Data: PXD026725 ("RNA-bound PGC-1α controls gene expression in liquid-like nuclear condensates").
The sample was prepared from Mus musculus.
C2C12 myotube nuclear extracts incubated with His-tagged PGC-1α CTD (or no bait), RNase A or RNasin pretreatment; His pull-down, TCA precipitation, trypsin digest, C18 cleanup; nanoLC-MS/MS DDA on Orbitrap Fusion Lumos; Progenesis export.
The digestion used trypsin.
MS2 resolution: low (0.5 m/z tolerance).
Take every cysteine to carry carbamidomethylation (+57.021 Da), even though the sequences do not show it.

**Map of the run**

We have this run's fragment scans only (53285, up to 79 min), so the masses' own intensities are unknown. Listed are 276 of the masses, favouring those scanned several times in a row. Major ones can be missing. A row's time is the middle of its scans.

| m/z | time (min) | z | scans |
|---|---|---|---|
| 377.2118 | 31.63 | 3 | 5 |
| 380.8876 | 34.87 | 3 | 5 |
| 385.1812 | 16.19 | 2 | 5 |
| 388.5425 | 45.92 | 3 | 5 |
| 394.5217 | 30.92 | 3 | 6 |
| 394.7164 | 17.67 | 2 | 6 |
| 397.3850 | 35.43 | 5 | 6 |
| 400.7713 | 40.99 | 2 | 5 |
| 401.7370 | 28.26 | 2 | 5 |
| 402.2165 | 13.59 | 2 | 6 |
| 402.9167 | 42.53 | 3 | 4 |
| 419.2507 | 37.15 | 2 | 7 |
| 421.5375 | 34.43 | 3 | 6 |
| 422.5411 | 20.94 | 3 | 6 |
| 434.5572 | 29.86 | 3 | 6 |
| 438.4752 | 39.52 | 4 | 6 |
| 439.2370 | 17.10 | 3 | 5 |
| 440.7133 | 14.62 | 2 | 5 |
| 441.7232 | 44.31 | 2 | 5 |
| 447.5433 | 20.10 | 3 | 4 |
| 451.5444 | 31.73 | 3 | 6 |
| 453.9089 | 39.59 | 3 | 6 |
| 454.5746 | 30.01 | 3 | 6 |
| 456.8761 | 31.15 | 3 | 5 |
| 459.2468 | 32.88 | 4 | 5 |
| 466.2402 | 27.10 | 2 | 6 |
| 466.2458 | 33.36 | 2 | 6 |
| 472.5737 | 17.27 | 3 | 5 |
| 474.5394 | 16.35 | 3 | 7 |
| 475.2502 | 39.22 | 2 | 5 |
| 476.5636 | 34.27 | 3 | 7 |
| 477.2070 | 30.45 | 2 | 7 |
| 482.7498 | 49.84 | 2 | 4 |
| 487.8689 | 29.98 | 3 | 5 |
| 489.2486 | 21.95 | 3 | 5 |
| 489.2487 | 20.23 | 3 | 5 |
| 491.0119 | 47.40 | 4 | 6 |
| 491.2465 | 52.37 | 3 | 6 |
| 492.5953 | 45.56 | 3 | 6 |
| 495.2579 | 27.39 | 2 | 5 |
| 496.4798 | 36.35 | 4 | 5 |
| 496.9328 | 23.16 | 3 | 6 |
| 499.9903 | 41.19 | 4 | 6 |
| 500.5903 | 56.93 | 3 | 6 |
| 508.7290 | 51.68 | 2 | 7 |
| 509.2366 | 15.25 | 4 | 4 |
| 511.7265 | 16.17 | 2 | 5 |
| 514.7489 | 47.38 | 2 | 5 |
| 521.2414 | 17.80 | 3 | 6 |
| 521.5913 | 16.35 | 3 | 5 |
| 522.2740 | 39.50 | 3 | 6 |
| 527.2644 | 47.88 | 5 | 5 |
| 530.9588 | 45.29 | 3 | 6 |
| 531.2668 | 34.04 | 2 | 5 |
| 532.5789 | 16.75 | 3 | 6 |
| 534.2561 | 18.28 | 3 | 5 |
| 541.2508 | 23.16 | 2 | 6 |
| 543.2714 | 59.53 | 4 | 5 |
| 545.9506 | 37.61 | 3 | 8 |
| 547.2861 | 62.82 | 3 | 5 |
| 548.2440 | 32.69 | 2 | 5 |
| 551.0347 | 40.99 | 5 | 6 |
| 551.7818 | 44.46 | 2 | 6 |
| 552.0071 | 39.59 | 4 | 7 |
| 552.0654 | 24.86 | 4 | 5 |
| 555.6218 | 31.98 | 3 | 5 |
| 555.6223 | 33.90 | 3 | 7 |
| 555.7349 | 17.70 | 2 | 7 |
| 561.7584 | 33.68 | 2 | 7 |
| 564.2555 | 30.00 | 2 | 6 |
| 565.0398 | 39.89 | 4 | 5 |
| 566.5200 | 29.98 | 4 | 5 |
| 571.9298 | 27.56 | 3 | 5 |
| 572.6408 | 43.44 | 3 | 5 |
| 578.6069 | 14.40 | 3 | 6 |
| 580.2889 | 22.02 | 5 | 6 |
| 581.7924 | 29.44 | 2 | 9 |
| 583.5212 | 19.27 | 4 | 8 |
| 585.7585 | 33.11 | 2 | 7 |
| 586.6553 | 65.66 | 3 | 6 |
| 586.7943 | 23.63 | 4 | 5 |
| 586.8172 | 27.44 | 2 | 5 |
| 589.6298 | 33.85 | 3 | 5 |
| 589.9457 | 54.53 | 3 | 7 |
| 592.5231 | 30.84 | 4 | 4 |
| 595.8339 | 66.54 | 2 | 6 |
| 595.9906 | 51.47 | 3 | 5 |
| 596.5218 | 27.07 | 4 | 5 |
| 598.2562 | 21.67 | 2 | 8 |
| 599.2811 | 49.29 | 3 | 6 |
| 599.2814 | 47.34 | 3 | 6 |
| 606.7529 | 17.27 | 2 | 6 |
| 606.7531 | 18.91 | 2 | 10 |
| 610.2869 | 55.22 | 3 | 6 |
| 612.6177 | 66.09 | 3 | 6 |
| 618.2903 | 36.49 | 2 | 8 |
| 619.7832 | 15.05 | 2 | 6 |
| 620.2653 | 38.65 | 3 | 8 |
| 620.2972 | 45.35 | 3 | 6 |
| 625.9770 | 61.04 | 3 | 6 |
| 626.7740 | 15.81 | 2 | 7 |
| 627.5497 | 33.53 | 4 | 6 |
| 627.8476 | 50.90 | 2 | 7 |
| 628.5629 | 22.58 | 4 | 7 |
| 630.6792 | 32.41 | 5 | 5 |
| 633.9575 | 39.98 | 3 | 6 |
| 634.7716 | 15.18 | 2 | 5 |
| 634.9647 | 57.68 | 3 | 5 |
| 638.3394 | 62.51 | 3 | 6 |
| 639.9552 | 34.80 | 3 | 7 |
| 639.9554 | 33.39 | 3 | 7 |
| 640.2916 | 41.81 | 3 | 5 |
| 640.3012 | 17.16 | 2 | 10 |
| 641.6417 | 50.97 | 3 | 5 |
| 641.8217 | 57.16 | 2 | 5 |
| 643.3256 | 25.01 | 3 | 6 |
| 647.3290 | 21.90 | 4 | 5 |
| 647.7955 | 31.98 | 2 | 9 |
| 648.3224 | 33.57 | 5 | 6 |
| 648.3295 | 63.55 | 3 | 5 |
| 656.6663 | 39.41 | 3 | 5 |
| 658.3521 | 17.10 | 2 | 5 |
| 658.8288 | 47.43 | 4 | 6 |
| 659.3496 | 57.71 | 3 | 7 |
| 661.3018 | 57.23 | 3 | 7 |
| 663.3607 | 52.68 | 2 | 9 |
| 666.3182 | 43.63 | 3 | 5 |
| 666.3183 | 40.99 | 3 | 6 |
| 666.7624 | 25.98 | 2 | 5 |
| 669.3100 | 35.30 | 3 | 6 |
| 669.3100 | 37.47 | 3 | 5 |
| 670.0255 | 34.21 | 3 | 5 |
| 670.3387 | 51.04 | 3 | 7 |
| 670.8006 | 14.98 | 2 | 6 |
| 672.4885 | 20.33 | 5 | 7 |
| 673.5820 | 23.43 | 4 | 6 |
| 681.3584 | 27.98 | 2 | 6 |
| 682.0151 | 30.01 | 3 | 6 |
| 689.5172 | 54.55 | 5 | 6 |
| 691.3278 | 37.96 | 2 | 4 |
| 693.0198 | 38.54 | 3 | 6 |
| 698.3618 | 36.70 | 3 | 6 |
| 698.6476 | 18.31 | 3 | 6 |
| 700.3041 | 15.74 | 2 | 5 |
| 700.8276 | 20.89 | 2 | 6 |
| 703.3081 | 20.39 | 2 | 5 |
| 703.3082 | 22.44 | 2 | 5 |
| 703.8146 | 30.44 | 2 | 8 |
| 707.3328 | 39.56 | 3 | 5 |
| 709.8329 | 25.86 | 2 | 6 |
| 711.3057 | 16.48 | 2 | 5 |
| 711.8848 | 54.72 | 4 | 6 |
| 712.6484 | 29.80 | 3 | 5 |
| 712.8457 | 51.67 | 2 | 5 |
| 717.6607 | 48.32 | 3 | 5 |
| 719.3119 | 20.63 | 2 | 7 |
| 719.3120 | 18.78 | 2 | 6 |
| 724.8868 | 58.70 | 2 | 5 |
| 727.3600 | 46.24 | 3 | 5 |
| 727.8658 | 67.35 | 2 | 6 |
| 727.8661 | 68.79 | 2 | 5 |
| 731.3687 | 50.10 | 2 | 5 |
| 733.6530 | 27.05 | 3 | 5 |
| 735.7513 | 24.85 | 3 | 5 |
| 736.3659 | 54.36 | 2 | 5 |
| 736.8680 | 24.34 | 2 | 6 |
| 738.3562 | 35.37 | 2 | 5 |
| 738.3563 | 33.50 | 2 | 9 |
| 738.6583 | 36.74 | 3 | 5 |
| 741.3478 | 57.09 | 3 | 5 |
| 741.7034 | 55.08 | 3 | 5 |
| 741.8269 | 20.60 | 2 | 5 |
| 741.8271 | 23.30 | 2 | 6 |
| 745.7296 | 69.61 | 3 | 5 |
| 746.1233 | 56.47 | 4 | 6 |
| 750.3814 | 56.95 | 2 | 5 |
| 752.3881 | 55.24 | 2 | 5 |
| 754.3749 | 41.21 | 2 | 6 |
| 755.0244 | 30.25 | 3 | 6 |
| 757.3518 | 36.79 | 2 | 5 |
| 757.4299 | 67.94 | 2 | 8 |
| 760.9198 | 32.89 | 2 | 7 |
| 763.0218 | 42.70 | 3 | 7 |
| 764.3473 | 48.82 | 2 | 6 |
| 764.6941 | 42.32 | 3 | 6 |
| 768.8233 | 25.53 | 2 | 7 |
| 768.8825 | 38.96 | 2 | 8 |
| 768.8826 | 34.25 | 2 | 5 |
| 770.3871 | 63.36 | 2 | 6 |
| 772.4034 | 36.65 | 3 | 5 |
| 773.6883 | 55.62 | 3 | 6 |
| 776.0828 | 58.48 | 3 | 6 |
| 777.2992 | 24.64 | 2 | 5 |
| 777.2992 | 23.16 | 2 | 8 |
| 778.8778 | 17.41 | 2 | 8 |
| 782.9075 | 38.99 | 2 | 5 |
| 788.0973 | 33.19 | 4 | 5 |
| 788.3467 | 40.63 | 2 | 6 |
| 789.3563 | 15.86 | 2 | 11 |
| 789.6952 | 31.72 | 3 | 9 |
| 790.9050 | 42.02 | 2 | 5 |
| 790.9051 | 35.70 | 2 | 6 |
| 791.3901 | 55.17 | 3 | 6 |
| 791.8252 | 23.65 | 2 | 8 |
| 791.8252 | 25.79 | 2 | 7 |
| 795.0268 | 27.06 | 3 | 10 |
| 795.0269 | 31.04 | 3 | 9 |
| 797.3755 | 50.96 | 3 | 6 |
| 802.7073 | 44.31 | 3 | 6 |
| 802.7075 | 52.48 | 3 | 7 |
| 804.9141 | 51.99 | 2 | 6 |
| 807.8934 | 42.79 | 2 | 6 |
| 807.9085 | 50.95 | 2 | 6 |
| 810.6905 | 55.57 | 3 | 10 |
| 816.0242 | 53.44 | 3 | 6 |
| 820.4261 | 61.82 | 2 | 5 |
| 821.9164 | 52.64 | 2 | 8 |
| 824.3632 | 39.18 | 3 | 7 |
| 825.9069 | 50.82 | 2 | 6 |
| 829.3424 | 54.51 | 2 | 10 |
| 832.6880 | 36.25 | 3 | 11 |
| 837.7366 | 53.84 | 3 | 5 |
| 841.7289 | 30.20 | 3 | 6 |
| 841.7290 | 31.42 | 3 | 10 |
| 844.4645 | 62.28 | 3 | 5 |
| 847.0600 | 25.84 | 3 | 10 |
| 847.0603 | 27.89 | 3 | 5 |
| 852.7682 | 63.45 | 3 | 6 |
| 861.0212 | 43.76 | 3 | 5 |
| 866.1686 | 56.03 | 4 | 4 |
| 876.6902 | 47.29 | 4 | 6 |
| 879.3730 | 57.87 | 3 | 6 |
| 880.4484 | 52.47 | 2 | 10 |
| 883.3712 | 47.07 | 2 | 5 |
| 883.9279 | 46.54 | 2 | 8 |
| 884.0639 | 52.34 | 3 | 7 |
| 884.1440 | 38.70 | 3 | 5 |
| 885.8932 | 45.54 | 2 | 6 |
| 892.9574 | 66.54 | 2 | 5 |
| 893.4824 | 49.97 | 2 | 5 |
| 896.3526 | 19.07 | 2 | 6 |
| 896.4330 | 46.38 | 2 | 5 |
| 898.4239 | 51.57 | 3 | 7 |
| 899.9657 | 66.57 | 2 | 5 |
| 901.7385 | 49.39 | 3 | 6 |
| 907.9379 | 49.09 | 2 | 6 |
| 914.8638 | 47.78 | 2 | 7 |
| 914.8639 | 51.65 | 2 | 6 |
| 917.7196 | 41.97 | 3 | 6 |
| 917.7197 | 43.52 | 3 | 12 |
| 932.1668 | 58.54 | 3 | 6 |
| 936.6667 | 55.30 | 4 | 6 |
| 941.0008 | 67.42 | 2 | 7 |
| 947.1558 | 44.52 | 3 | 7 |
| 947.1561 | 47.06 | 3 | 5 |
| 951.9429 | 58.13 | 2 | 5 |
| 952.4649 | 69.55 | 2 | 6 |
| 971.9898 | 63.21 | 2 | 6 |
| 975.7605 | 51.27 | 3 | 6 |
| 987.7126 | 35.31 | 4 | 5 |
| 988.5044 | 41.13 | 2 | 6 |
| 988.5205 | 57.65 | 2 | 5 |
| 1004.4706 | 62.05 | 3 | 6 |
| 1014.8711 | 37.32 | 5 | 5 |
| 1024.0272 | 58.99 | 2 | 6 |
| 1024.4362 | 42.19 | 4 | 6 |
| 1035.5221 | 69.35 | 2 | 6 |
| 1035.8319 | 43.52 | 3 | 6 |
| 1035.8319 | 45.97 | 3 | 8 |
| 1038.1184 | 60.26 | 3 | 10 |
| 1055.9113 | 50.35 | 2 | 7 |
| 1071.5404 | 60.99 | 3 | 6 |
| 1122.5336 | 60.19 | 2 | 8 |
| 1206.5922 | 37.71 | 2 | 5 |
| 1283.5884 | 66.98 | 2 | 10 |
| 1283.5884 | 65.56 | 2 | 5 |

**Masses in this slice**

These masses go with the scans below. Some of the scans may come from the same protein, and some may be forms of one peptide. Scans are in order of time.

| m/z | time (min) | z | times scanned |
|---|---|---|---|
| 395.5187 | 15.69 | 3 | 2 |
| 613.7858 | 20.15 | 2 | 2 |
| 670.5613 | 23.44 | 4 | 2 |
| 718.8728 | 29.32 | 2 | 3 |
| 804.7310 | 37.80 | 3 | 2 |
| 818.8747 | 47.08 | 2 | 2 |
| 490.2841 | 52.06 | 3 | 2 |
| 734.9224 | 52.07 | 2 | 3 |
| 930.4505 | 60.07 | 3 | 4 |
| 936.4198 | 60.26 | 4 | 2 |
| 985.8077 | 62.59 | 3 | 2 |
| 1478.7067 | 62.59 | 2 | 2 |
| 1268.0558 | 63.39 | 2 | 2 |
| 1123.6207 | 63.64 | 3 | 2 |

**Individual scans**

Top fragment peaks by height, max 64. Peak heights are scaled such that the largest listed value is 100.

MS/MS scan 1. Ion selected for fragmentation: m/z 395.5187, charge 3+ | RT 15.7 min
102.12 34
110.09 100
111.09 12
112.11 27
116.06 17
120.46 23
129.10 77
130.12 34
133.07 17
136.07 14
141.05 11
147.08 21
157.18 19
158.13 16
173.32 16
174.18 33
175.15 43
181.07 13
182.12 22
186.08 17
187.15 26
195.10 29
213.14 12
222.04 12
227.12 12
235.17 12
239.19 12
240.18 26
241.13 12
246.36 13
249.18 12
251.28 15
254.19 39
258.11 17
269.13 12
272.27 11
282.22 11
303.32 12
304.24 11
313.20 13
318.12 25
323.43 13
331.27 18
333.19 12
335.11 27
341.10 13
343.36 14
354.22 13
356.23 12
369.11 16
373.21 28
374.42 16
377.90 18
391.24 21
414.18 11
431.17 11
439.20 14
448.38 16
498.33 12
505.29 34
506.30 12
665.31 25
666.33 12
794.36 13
Candidate: RPHECGICR
Probability: 99%
From: Zinc finger E-box-binding homeobox 1 (Zeb1, Q64318)
Assignments: 110.09 is Imm-H | 129.10 is a1 | 157.18 is y1-H2O | 174.18 is b4(3+) | 175.15 is y1 | 254.19 is b2 | 318.12 is y2-NH3 | 333.19 is y5(2+) | 335.11 is y2 | 369.11 is b6(2+) | 373.21 is b3-H2O | 391.24 is b3 | 448.38 is y3 | 505.29 is y4 | 506.30 is y4 iso1 | 665.31 is y5 | 666.33 is y5 iso1 | 794.36 is y6

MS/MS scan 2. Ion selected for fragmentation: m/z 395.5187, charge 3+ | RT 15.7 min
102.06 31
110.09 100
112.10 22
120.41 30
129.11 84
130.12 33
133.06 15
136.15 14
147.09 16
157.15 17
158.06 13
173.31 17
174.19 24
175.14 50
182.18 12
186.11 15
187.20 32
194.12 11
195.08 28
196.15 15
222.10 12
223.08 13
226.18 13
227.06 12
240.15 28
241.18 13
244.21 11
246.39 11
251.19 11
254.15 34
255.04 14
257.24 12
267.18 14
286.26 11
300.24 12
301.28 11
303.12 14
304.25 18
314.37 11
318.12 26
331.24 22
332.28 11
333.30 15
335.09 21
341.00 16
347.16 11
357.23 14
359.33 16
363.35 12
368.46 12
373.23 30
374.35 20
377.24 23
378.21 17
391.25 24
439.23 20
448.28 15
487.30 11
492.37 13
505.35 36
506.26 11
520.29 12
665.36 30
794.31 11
Same precursor as scan 1 and at about the same time. Shared peaks include scan 1's b3, y1, y2, y3, y4, y5, y5(2+) and y6.
Candidate: RPHECGICR
Probability: 99%
From: Zinc finger E-box-binding homeobox 1 (Zeb1, Q64318)
Assignments: 110.09 is Imm-H | 129.11 is a1 | 157.15 is y1-H2O | 175.14 is y1 | 226.18 is a2 | 254.15 is b2 | 318.12 is y2-NH3 | 333.30 is y5(2+) | 335.09 is y2 | 373.23 is b3-H2O | 391.25 is b3 | 448.28 is y3 | 505.35 is y4 | 506.26 is y4 iso1 | 520.29 is b4 | 665.36 is y5 | 794.31 is y6

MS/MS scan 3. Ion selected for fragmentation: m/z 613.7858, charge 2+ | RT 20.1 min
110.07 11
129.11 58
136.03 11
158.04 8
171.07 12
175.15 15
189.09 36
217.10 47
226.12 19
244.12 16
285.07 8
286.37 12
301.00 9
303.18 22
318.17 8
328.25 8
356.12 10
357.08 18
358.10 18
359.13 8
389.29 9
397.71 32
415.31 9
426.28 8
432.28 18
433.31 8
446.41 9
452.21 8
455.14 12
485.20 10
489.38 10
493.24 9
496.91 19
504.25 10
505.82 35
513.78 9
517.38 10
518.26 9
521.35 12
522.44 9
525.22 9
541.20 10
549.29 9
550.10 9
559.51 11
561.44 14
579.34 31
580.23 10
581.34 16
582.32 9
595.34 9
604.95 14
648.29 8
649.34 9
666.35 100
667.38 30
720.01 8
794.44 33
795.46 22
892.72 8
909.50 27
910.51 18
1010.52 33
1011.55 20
Candidate: SETDKSFEGAR
Probability: 99%
From: Zinc finger E-box-binding homeobox 1 (Zeb1, Q64318)
Assignments: 175.15 is y1 | 189.09 is a2 | 217.10 is b2 | 303.18 is y3 | 318.17 is b3 | 397.71 is y7(2+) | 432.28 is y4 | 505.82 is y9(2+) | 579.34 is y5 | 580.23 is y5 iso1 | 604.95 is precursor-H2O(2+) | 648.29 is b6 | 649.34 is y6-NH3 | 666.35 is y6 | 667.38 is y6 iso1 | 794.44 is y7 | 909.50 is y8 | 910.51 is y8 iso1 | 1010.52 is y9 | 1011.55 is y9 iso1

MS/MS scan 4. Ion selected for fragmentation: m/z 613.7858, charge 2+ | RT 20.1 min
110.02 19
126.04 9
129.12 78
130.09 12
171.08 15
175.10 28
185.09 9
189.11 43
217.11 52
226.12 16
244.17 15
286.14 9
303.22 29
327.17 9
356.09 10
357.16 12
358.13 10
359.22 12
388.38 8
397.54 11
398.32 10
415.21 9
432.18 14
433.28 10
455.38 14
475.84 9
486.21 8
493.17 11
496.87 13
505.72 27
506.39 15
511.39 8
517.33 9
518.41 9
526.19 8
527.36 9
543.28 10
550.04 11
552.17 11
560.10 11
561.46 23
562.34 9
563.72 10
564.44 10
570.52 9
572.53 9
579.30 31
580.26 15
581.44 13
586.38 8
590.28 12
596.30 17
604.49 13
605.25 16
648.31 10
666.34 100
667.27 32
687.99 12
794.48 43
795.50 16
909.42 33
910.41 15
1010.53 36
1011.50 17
Same precursor as scan 3 and at about the same time. Recurring here: that scan's y1, y3, y4, y5, y6, y7, y8 and y9.
Candidate: SETDKSFEGAR
Probability: 99%
From: Zinc finger E-box-binding homeobox 1 (Zeb1, Q64318)
Assignments: 175.10 is y1 | 189.11 is a2 | 217.11 is b2 | 286.14 is y3-NH3 | 303.22 is y3 | 415.21 is b4-H2O or y4-NH3 | 432.18 is y4 | 455.38 is y8(2+) | 543.28 is b5-H2O | 570.52 is y10(2+) | 579.30 is y5 | 580.26 is y5 iso1 | 648.31 is b6 | 666.34 is y6 | 667.27 is y6 iso1 | 794.48 is y7 | 795.50 is y7 iso1 | 909.42 is y8 | 910.41 is y8 iso1 | 1010.53 is y9 | 1011.50 is y9 iso1

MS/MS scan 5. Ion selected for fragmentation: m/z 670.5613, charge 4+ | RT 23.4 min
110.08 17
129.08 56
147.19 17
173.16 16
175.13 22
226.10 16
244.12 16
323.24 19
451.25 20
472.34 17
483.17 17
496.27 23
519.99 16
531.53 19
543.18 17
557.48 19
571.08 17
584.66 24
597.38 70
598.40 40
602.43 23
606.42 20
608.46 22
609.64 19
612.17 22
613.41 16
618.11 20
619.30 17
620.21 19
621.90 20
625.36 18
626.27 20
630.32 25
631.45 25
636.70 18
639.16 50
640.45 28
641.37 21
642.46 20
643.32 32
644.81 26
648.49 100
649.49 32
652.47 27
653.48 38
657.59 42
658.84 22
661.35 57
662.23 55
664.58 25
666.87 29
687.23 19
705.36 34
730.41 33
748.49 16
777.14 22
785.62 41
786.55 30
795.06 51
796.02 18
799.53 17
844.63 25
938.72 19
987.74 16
Candidate: QDTSSEGVSTVEDQNDSDSTPPKKK
Probability: 99%
From: Zinc finger E-box-binding homeobox 1 (Zeb1, Q64318)
Assignments: 129.08 is y1-H2O | 147.19 is y1 | 226.10 is b2-H2O | 244.12 is b2 | 597.38 is y5 | 626.27 is y17(3+) | 630.32 is b6-H2O | 648.49 is b6 | 649.49 is b6 iso1 | 705.36 is b7 | 730.41 is y13(2+) | 785.62 is y7 | 795.06 is y14(2+) | 844.63 is y15(2+) | 938.72 is y17(2+) | 987.74 is y9

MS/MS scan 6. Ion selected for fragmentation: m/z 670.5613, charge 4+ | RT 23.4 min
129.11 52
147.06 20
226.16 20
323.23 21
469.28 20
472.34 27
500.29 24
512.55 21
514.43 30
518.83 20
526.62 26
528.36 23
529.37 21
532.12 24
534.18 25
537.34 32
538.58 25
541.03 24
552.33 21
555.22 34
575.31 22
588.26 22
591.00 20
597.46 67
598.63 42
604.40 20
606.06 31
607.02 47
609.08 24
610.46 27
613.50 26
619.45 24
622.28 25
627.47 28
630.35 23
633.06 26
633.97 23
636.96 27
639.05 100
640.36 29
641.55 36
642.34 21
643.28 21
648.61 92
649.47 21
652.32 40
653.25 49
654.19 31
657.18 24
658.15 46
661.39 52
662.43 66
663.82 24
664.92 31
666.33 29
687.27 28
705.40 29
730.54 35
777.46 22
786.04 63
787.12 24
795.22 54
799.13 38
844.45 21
Same precursor as scan 5 and at about the same time. Recurring here: that scan's b7, y1, y5, y13(2+), y14(2+) and y15(2+).
Candidate: QDTSSEGVSTVEDQNDSDSTPPKKK
Probability: 90%
From: Zinc finger E-box-binding homeobox 1 (Zeb1, Q64318)
Assignments: 129.11 is y1-H2O | 147.06 is y1 | 226.16 is b2-H2O | 500.29 is y4 | 597.46 is y5 | 609.08 is y11(2+) | 630.35 is b6-H2O | 666.33 is precursor-H2O(4+) | 687.27 is b7-H2O | 705.40 is b7 | 730.54 is y13(2+) | 795.22 is y14(2+) | 844.45 is y15(2+)

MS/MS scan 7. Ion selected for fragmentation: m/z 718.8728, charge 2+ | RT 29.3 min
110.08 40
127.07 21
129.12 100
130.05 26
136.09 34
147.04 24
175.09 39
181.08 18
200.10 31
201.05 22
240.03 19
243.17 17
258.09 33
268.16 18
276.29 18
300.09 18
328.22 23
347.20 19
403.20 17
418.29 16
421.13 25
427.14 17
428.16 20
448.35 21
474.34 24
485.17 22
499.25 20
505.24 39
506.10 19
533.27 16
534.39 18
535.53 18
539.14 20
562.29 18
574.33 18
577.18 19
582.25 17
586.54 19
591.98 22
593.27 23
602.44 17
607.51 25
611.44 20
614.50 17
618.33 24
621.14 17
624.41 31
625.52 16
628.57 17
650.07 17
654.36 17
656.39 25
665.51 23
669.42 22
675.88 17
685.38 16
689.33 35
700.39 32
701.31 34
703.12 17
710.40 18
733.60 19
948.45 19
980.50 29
Candidate: AKQEYQALSAAEK
Probability: 99%
From: Small ribosomal subunit protein mS27 (Mrps27, Q8BK72)
Assignments: 129.12 is y1-H2O | 136.09 is Imm-Y | 147.04 is y1 | 200.10 is b2 | 258.09 is y2-H2O | 300.09 is a3 | 328.22 is b3 | 347.20 is y3 | 418.29 is y4 | 505.24 is y5 | 618.33 is y6 | 689.33 is y7 | 980.50 is y9

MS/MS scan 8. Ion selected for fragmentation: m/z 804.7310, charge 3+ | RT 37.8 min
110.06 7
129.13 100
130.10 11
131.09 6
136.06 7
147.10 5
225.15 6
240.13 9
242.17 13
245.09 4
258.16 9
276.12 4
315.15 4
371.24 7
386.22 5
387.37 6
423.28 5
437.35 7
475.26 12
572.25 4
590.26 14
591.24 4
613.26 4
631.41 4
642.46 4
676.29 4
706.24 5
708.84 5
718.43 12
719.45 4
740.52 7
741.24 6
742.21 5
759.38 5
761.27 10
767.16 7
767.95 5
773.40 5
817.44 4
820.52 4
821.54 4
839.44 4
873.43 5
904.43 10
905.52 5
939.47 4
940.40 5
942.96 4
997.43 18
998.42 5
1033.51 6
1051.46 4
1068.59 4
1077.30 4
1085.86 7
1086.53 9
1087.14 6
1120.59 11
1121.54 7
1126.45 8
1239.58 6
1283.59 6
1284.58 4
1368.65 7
Candidate: unassigned

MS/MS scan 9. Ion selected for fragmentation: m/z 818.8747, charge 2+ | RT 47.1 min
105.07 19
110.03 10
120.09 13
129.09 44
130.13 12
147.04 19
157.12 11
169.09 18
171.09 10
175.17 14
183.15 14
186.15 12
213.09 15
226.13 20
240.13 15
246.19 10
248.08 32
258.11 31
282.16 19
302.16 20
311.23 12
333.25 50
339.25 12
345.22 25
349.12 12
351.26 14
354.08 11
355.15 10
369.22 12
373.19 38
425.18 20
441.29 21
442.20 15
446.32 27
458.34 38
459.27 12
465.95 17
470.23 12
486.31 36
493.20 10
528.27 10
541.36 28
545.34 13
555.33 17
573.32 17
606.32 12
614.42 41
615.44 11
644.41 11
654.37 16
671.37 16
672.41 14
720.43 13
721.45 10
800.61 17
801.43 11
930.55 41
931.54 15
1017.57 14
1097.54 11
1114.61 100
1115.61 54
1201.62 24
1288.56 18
Candidate: SCTSSPSPLNLCSAR
Probability: 99%
From: Zinc finger E-box-binding homeobox 1 (Zeb1, Q64318)
Assignments: 157.12 is y1-H2O | 175.17 is y1 | 246.19 is y2 | 248.08 is b2 | 333.25 is y3 | 349.12 is b3 | 465.95 is y8(2+) | 493.20 is y4 | 606.32 is y5 | 720.43 is y6 | 930.55 is y8 | 931.54 is y8 iso1 | 1017.57 is y9 | 1097.54 is y10-NH3 | 1114.61 is y10 | 1115.61 is y10 iso1 | 1201.62 is y11 | 1288.56 is y12

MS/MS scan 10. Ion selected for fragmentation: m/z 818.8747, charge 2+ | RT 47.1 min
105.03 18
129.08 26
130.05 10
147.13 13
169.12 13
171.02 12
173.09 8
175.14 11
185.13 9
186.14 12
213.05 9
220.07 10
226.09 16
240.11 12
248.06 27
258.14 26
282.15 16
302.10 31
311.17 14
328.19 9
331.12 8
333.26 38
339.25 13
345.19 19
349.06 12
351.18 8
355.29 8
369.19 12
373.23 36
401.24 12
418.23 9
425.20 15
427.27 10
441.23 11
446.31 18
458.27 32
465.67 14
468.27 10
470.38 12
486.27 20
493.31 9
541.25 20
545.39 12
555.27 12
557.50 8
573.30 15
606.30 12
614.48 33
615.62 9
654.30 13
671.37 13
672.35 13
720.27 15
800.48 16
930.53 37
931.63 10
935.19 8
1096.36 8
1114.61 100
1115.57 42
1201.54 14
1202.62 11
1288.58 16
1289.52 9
Same precursor as scan 9 and at about the same time. The peaks in common include that scan's y4, y5, y6, y8, y8(2+), y10, y11 and y12.
Candidate: SCTSSPSPLNLCSAR
Probability: 99%
From: Zinc finger E-box-binding homeobox 1 (Zeb1, Q64318)
Assignments: 175.14 is y1 | 220.07 is a2 | 248.06 is b2 | 331.12 is b3-H2O | 333.26 is y3 | 349.06 is b3 | 418.23 is b4-H2O | 465.67 is y8(2+) | 493.31 is y4 | 606.30 is y5 | 720.27 is y6 | 930.53 is y8 | 931.63 is y8 iso1 | 1114.61 is y10 | 1115.57 is y10 iso1 | 1201.54 is y11 | 1202.62 is y11 iso1 | 1288.58 is y12 | 1289.52 is y12 iso1

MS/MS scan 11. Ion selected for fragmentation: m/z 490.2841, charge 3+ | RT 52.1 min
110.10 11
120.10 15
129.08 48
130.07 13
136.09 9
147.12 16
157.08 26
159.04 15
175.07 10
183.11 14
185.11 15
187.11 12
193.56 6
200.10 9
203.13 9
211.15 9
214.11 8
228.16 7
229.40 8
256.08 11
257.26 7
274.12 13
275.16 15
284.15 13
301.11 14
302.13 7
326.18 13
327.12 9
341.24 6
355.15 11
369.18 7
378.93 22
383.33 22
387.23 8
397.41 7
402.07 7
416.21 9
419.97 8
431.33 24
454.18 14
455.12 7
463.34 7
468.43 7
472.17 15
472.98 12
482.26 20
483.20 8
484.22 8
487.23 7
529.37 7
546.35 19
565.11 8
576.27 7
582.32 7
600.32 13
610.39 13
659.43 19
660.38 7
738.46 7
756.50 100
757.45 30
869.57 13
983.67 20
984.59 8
Candidate: IADSVNLPLDGVKK
Probability: 99%
From: Zinc finger E-box-binding homeobox 1 (Zeb1, Q64318)
Assignments: 129.08 is y1-H2O | 147.12 is y1 | 157.08 is a2 | 185.11 is b2 | 275.16 is y2 | 369.18 is b4-H2O | 378.93 is y7(2+) | 387.23 is b4 | 431.33 is y4 | 529.37 is y5-NH3 | 546.35 is y5 | 582.32 is b6-H2O | 600.32 is b6 | 659.43 is y6 | 660.38 is y6 iso1 | 738.46 is y7-H2O | 756.50 is y7 | 757.45 is y7 iso1 | 869.57 is y8 | 983.67 is y9 | 984.59 is y9 iso1

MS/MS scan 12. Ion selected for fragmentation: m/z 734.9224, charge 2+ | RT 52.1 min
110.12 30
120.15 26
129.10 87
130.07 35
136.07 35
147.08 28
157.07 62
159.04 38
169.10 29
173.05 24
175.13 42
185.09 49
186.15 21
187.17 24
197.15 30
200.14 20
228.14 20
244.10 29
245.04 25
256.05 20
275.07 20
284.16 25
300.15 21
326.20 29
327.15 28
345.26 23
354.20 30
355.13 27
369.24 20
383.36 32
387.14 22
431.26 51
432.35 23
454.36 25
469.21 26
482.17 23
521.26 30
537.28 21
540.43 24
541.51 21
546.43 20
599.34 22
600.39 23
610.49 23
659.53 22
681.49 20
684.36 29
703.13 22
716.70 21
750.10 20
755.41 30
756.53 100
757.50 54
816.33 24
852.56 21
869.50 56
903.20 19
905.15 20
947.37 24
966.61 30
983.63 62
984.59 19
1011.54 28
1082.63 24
The same neutral mass as scan 11, at another charge and at about the same time. Shared peaks include scan 11's b6, y1, y2, y4, y5, y7, y8 and y9.
Candidate: IADSVNLPLDGVKK
Probability: 99%
From: Zinc finger E-box-binding homeobox 1 (Zeb1, Q64318)
Assignments: 129.10 is y1-H2O | 147.08 is y1 | 157.07 is a2 | 185.09 is b2 | 275.07 is y2 | 300.15 is b3 | 369.24 is b4-H2O | 387.14 is b4 | 431.26 is y4 | 546.43 is y5 | 600.39 is b6 | 756.53 is y7 | 757.50 is y7 iso1 | 869.50 is y8 | 983.63 is y9 | 984.59 is y9 iso1 | 1082.63 is y10

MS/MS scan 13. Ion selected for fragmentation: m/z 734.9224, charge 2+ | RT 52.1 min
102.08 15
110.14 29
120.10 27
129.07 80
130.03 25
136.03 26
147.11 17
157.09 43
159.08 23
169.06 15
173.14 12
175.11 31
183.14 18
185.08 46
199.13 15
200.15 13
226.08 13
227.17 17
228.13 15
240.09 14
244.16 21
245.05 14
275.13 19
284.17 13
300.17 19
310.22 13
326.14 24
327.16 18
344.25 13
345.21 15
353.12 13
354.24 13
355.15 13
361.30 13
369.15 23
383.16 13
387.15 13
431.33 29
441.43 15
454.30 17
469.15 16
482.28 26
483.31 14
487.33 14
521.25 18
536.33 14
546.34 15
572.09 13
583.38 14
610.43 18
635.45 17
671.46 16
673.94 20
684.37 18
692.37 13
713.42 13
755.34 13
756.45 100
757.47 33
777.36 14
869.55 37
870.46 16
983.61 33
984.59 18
Same precursor as scan 12 and at about the same time. The peaks in common include that scan's b4, y1, y2, y4, y5, y7, y8 and y9.
Candidate: IADSVNLPLDGVKK
Probability: 99%
From: Zinc finger E-box-binding homeobox 1 (Zeb1, Q64318)
Assignments: 129.07 is y1-H2O | 147.11 is y1 | 157.09 is a2 | 185.08 is b2 | 275.13 is y2 | 300.17 is b3 | 369.15 is b4-H2O | 387.15 is b4 | 431.33 is y4 | 546.34 is y5 | 713.42 is b7 | 756.45 is y7 | 757.47 is y7 iso1 | 869.55 is y8 | 870.46 is y8 iso1 | 983.61 is y9 | 984.59 is y9 iso1

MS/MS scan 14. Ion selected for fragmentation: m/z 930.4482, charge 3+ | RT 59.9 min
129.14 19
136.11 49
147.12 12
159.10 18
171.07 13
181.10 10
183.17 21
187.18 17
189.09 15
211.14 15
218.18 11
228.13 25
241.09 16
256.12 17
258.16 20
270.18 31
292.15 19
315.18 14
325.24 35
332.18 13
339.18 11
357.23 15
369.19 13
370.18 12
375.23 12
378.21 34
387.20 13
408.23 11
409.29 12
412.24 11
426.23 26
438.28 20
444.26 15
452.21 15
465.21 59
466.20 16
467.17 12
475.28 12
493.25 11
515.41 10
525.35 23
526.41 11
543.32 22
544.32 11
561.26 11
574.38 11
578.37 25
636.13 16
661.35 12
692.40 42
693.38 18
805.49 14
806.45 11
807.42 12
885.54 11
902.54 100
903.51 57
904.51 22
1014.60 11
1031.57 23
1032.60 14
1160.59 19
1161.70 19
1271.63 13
Candidate: STVSSVYQNSVYSVQEEPLNLSCAK
Probability: 99%
From: Zinc finger E-box-binding homeobox 1 (Zeb1, Q64318)
Assignments: 129.14 is y1-H2O | 136.11 is Imm-Y | 147.12 is y1 | 171.07 is b2-H2O | 189.09 is b2 | 218.18 is y2 | 270.18 is b3-H2O | 357.23 is b4-H2O | 375.23 is b4 | 378.21 is y3 | 444.26 is b5-H2O | 465.21 is y4 | 466.20 is y4 iso1 | 543.32 is b6-H2O | 561.26 is b6 | 578.37 is y5 | 692.40 is y6 | 693.38 is y6 iso1 | 805.49 is y7 | 885.54 is y8-NH3 | 902.54 is y8 | 903.51 is y8 iso1 | 1031.57 is y9 | 1032.60 is y9 iso1 | 1160.59 is y10 | 1271.63 is y11-NH3

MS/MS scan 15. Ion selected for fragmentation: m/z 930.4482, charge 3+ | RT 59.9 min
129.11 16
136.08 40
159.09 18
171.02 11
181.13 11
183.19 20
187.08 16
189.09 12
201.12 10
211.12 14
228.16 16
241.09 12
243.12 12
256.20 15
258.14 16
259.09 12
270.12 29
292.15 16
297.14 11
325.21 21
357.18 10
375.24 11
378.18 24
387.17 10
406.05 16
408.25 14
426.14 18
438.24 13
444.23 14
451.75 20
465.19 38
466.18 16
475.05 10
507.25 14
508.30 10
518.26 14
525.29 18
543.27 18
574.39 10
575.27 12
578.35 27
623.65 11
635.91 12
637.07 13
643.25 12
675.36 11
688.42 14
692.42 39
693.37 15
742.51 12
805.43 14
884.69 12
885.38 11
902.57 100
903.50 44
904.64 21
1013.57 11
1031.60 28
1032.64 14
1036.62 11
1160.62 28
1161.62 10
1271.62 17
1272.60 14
Same precursor as scan 14 and at about the same time. Shared peaks include scan 14's y3, y4, y5, y6, y7, y8, y9 and y10.
Candidate: STVSSVYQNSVYSVQEEPLNLSCAK
Probability: 90%
From: Zinc finger E-box-binding homeobox 1 (Zeb1, Q64318)
Assignments: 129.11 is y1-H2O | 136.08 is Imm-Y | 189.09 is b2 | 357.18 is b4-H2O | 375.24 is b4 | 378.18 is y3 | 444.23 is b5-H2O | 451.75 is y8(2+) | 465.19 is y4 | 466.18 is y4 iso1 | 578.35 is y5 | 675.36 is y6-NH3 | 692.42 is y6 | 693.37 is y6 iso1 | 742.51 is b14-H2O(2+) | 805.43 is y7 | 902.57 is y8 | 903.50 is y8 iso1 | 1013.57 is y9-H2O | 1031.60 is y9 | 1032.64 is y9 iso1 | 1160.62 is y10 | 1161.62 is y10 iso1 | 1271.62 is y11-NH3 | 1272.60 is y11-NH3 iso1

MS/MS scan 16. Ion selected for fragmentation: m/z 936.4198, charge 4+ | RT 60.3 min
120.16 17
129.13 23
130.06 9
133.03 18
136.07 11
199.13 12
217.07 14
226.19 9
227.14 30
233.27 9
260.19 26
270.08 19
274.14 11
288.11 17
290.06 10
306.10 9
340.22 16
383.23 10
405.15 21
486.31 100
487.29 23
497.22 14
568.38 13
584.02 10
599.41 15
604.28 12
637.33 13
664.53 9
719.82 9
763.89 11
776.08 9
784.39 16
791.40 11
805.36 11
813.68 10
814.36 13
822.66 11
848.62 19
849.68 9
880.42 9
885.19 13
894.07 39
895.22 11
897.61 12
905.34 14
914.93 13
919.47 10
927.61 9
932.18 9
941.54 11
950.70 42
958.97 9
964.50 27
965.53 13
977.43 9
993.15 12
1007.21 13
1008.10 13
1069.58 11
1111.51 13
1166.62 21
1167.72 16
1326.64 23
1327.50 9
Candidate: SETDKSFEGARDDSTCLLCEDCPGDLNALPELK
Probability: 90%
From: Zinc finger E-box-binding homeobox 1 (Zeb1, Q64318)
Assignments: 120.16 is Imm-F | 129.13 is y1-H2O | 199.13 is b2-H2O | 217.07 is b2 | 260.19 is y2 | 290.06 is a3 | 405.15 is a4 | 486.31 is y4 | 487.29 is y4 iso1 | 584.02 is y11(2+) | 599.41 is y5 | 719.82 is b13(2+) | 784.39 is y7 | 894.07 is b16(2+) | 897.61 is y8 | 932.18 is precursor-H2O(4+) | 941.54 is b17-H2O(2+) | 950.70 is b17(2+) | 1007.21 is b18(2+) | 1069.58 is y10 | 1166.62 is y11 | 1167.72 is y11 iso1 | 1326.64 is y12 | 1327.50 is y12 iso1

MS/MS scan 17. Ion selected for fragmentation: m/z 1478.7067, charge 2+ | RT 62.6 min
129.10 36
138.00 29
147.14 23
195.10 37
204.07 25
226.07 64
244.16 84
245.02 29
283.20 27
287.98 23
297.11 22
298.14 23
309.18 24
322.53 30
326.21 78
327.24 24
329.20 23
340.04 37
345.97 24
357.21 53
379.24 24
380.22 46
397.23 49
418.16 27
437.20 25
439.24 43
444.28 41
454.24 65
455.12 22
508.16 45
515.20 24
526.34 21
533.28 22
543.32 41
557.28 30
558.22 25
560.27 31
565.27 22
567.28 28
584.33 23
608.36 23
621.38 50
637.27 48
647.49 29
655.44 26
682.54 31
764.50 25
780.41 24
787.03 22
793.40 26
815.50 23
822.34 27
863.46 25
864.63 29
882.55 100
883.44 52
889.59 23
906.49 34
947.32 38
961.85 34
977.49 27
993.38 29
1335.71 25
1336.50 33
Candidate: NPQGYSCVAEGAQEEPQVEPLDLSLPK with an M+1 precursor
Probability: 99%
From: Zinc finger E-box-binding homeobox 1 (Zeb1, Q64318)
Assignments: 129.10 is y1-H2O | 147.14 is y1 | 195.10 is b2-NH3 | 226.07 is y2-H2O | 244.16 is y2 | 340.04 is b3 | 357.21 is y3 | 379.24 is b4-H2O | 380.22 is b4-NH3 | 397.23 is b4 | 444.28 is y4 | 543.32 is b5-NH3 | 557.28 is y5 | 560.27 is b5 | 655.44 is y6-NH3 | 882.55 is y8 | 883.44 is y8 iso1 | 906.49 is b8 | 977.49 is b9 | 1335.71 is y12

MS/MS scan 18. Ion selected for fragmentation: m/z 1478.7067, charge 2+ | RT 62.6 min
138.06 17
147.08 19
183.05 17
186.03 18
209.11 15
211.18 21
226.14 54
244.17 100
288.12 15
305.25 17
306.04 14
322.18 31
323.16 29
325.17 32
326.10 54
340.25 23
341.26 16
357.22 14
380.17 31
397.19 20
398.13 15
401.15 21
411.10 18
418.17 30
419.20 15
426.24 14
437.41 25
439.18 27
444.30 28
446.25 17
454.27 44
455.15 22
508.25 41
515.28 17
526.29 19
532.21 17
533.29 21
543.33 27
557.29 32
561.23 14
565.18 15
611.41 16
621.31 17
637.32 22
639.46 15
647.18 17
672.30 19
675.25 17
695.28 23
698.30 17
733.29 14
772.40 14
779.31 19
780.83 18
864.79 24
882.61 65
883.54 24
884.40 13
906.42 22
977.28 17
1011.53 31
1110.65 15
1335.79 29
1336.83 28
Candidate: NPQGYSCVAEGAQEEPQVEPLDLSLPK with an M+1 precursor
Probability: 99%
From: Zinc finger E-box-binding homeobox 1 (Zeb1, Q64318)
Assignments: 147.08 is y1 | 226.14 is y2-H2O | 244.17 is y2 | 322.18 is b3-H2O | 340.25 is b3 or y3-NH3 | 357.22 is y3 | 380.17 is b4-NH3 | 397.19 is b4 | 444.30 is y4 | 532.21 is a5 | 543.33 is b5-NH3 | 557.29 is y5 | 647.18 is b6 | 672.30 is y6 | 779.31 is a7 | 882.61 is y8 | 883.54 is y8 iso1 | 906.42 is b8 | 1011.53 is y9 | 1110.65 is y10 | 1335.79 is y12 | 1336.83 is y12 iso1

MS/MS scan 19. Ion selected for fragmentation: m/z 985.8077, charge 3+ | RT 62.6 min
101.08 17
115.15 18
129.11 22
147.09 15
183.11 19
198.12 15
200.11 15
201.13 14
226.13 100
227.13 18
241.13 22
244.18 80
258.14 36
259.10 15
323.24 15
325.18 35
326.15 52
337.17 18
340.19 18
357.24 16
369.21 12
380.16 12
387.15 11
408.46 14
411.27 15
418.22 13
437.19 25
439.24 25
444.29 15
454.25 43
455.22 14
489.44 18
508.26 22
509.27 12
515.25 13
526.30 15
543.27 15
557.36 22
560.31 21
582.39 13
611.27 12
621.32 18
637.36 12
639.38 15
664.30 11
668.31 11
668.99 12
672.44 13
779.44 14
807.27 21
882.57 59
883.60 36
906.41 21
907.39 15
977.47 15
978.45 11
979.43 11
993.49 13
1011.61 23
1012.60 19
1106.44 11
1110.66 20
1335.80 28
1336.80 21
Candidate: NPQGYSCVAEGAQEEPQVEPLDLSLPK
Probability: 99%
From: Zinc finger E-box-binding homeobox 1 (Zeb1, Q64318)
Assignments: 129.11 is y1-H2O | 147.09 is y1 | 226.13 is y2-H2O | 244.18 is y2 | 340.19 is b3 | 357.24 is y3 | 369.21 is a4 | 380.16 is b4-NH3 | 444.29 is y4 | 543.27 is b5-NH3 | 557.36 is y5 | 560.31 is b5 | 672.44 is y6 | 807.27 is b7 | 882.57 is y8 | 883.60 is y8 iso1 | 906.41 is b8 | 907.39 is b8 iso1 | 977.47 is b9 | 978.45 is b9 iso1 | 1011.61 is y9 | 1012.60 is y9 iso1 | 1106.44 is b10 | 1110.66 is y10 | 1335.80 is y12 | 1336.80 is y12 iso1

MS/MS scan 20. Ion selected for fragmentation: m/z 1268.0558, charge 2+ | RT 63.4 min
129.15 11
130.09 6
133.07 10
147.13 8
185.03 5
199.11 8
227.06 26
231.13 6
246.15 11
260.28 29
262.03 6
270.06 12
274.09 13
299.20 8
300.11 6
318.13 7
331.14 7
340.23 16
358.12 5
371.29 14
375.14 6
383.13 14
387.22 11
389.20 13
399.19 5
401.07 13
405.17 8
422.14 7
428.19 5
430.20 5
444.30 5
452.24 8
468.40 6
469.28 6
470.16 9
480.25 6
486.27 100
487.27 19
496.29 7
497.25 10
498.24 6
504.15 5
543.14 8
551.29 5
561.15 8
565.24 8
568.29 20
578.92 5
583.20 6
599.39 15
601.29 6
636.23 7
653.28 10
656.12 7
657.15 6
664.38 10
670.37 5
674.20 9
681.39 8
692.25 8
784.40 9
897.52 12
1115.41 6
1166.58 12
Relative to scan 16, this peptide measures about 1207.55 Da lighter. Recurring here: that scan's y2, y4, y5, y7, y8 and y11.
Candidate: DDSTCLLCEDCPGDLNALPELK
Probability: 99%
From: Zinc finger E-box-binding homeobox 1 (Zeb1, Q64318)
Assignments: 129.15 is y1-H2O | 147.13 is y1 | 231.13 is b2 | 260.28 is y2 | 318.13 is b3 | 371.29 is y3-H2O | 389.20 is y3 | 401.07 is b4-H2O | 468.40 is y4-H2O | 469.28 is y4-NH3 | 486.27 is y4 | 487.27 is y4 iso1 | 551.29 is a5 | 561.15 is b5-H2O | 599.39 is y5 | 653.28 is y6-NH3 | 670.37 is y6 | 674.20 is b6-H2O | 692.25 is b6 | 784.40 is y7 | 897.52 is y8 | 1166.58 is y11

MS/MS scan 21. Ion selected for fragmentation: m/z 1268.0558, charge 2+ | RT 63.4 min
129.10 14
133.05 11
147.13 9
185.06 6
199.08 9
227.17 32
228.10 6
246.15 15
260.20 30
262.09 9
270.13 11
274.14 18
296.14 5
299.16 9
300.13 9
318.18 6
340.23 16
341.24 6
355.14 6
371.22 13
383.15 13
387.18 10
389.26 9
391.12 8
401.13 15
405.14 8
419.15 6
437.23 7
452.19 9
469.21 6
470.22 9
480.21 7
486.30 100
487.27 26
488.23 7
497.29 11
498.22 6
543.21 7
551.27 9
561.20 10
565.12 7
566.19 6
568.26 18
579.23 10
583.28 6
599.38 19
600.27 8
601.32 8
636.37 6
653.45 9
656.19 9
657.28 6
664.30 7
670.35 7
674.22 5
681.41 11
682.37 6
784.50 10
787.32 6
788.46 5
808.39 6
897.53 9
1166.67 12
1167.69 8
Same precursor as scan 20 and at about the same time. Recurring here: scan 20's y2, y3, y4, y5, y6, y7, y8 and y11.
Candidate: DDSTCLLCEDCPGDLNALPELK
Probability: 99%
From: Zinc finger E-box-binding homeobox 1 (Zeb1, Q64318)
Assignments: 129.10 is y1-H2O | 147.13 is y1 | 260.20 is y2 | 300.13 is b3-H2O | 318.18 is b3 | 371.22 is y3-H2O | 389.26 is y3 | 391.12 is a4 | 401.13 is b4-H2O | 419.15 is b4 | 469.21 is y4-NH3 | 486.30 is y4 | 487.27 is y4 iso1 | 551.27 is a5 | 561.20 is b5-H2O | 579.23 is b5 | 599.38 is y5 | 600.27 is y5 iso1 | 653.45 is y6-NH3 | 664.30 is a6 | 670.35 is y6 | 674.22 is b6-H2O | 784.50 is y7 | 787.32 is b7-H2O | 897.53 is y8 | 1166.67 is y11 | 1167.69 is y11 iso1

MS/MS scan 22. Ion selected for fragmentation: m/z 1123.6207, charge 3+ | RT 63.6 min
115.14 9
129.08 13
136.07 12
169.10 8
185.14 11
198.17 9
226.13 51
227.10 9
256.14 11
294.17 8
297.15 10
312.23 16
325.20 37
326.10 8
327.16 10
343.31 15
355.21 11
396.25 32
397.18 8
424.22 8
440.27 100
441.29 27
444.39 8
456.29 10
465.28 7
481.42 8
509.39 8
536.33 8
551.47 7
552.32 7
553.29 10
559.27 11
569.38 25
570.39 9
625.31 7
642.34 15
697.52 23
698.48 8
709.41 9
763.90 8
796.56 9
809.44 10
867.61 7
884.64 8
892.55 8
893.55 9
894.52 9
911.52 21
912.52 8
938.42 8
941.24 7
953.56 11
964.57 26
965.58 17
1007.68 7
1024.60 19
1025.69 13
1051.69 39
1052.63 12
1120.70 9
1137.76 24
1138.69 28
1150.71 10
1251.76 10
Candidate: ALAANKQTILIPQVAYTYSATVSPAVQEPPVK
Probability: 99%
From: Zinc finger E-box-binding homeobox 1 (Zeb1, Q64318)
Assignments: 129.08 is y1-H2O or b3(2+) | 136.07 is Imm-Y | 185.14 is b2 | 256.14 is b3 | 325.20 is y3-H2O | 327.16 is b4 | 343.31 is y3 | 424.22 is b5-NH3 | 440.27 is y4 | 456.29 is b9(2+) | 569.38 is y5 or b6 | 697.52 is y6 or b7 | 796.56 is y7 | 867.61 is y8 | 893.55 is b9-H2O | 911.52 is b9 | 912.52 is b9 iso1 | 964.57 is y9 | 965.58 is y9 iso1 | 1007.68 is b10-NH3 | 1051.69 is y10 | 1052.63 is y10 iso1 | 1120.70 is b11-NH3 | 1137.76 is b11 | 1150.71 is y11 | 1251.76 is y12

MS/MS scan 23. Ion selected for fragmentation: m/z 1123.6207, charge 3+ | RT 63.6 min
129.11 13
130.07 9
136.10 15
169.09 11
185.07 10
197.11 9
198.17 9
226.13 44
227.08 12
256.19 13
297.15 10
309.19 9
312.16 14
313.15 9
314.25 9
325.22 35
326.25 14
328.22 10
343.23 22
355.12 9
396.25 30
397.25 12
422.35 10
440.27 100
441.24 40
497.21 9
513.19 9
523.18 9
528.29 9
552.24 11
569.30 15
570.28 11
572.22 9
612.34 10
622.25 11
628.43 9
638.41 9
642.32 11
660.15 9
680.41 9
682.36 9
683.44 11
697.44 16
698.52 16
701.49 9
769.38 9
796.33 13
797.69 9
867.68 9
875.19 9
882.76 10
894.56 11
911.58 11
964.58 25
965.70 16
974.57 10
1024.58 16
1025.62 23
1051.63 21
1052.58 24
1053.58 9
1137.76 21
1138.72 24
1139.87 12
The same precursor as scan 22 and at about the same time. The peaks in common include scan 22's b3, b9, b11, y3, y4, y7, y9 and y10.
Candidate: ALAANKQTILIPQVAYTYSATVSPAVQEPPVK
Probability: 90%
From: Zinc finger E-box-binding homeobox 1 (Zeb1, Q64318)
Assignments: 129.11 is y1-H2O | 136.10 is Imm-Y | 185.07 is b2 | 256.19 is b3 | 309.19 is b4-H2O | 325.22 is y3-H2O | 343.23 is y3 | 440.27 is y4 | 569.30 is y5 or b6 | 680.41 is b7-NH3 or y6-NH3 | 697.44 is y6 or b7 | 796.33 is y7 | 911.58 is b9 | 964.58 is y9 | 965.70 is y9 iso1 | 1024.58 is b10 | 1051.63 is y10 | 1137.76 is b11

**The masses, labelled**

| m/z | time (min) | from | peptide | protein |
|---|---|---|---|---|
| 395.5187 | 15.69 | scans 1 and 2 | RPHECGICR | Zeb1 |
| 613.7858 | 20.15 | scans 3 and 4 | SETDKSFEGAR | Zeb1 |
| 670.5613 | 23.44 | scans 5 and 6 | QDTSSEGVSTVEDQNDSDSTPPKKK | Zeb1 |
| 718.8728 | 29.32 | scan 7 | AKQEYQALSAAEK | Mrps27 |
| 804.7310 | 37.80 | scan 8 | unknown | - |
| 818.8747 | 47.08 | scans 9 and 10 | SCTSSPSPLNLCSAR | Zeb1 |
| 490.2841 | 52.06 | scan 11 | IADSVNLPLDGVKK | Zeb1 |
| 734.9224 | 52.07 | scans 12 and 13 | IADSVNLPLDGVKK | Zeb1 |
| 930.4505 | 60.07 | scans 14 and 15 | STVSSVYQNSVYSVQEEPLNLSCAK | Zeb1 |
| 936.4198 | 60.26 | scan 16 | SETDKSFEGARDDSTCLLCEDCPGDLNALPELK | Zeb1 |
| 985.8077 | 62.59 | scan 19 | NPQGYSCVAEGAQEEPQVEPLDLSLPK | Zeb1 |
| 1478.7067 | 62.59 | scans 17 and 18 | NPQGYSCVAEGAQEEPQVEPLDLSLPK with an M+1 precursor | Zeb1 |
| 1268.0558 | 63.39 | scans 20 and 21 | DDSTCLLCEDCPGDLNALPELK | Zeb1 |
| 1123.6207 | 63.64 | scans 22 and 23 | ALAANKQTILIPQVAYTYSATVSPAVQEPPVK | Zeb1 |

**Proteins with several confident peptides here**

- Scans 1, 2, 3, 4, 5, 6, 9, 10, 11, 12, 13, 14, 15, 16, 17, 18, 19, 20, 21, 22 and 23: 10 peptides of Zinc finger E-box-binding homeobox 1 (Zeb1, Q64318). These scans cover residues 496-528, 592-605, 678-719, 728-752, 806-837, 849-873 and 908-916 of its 1117 residues.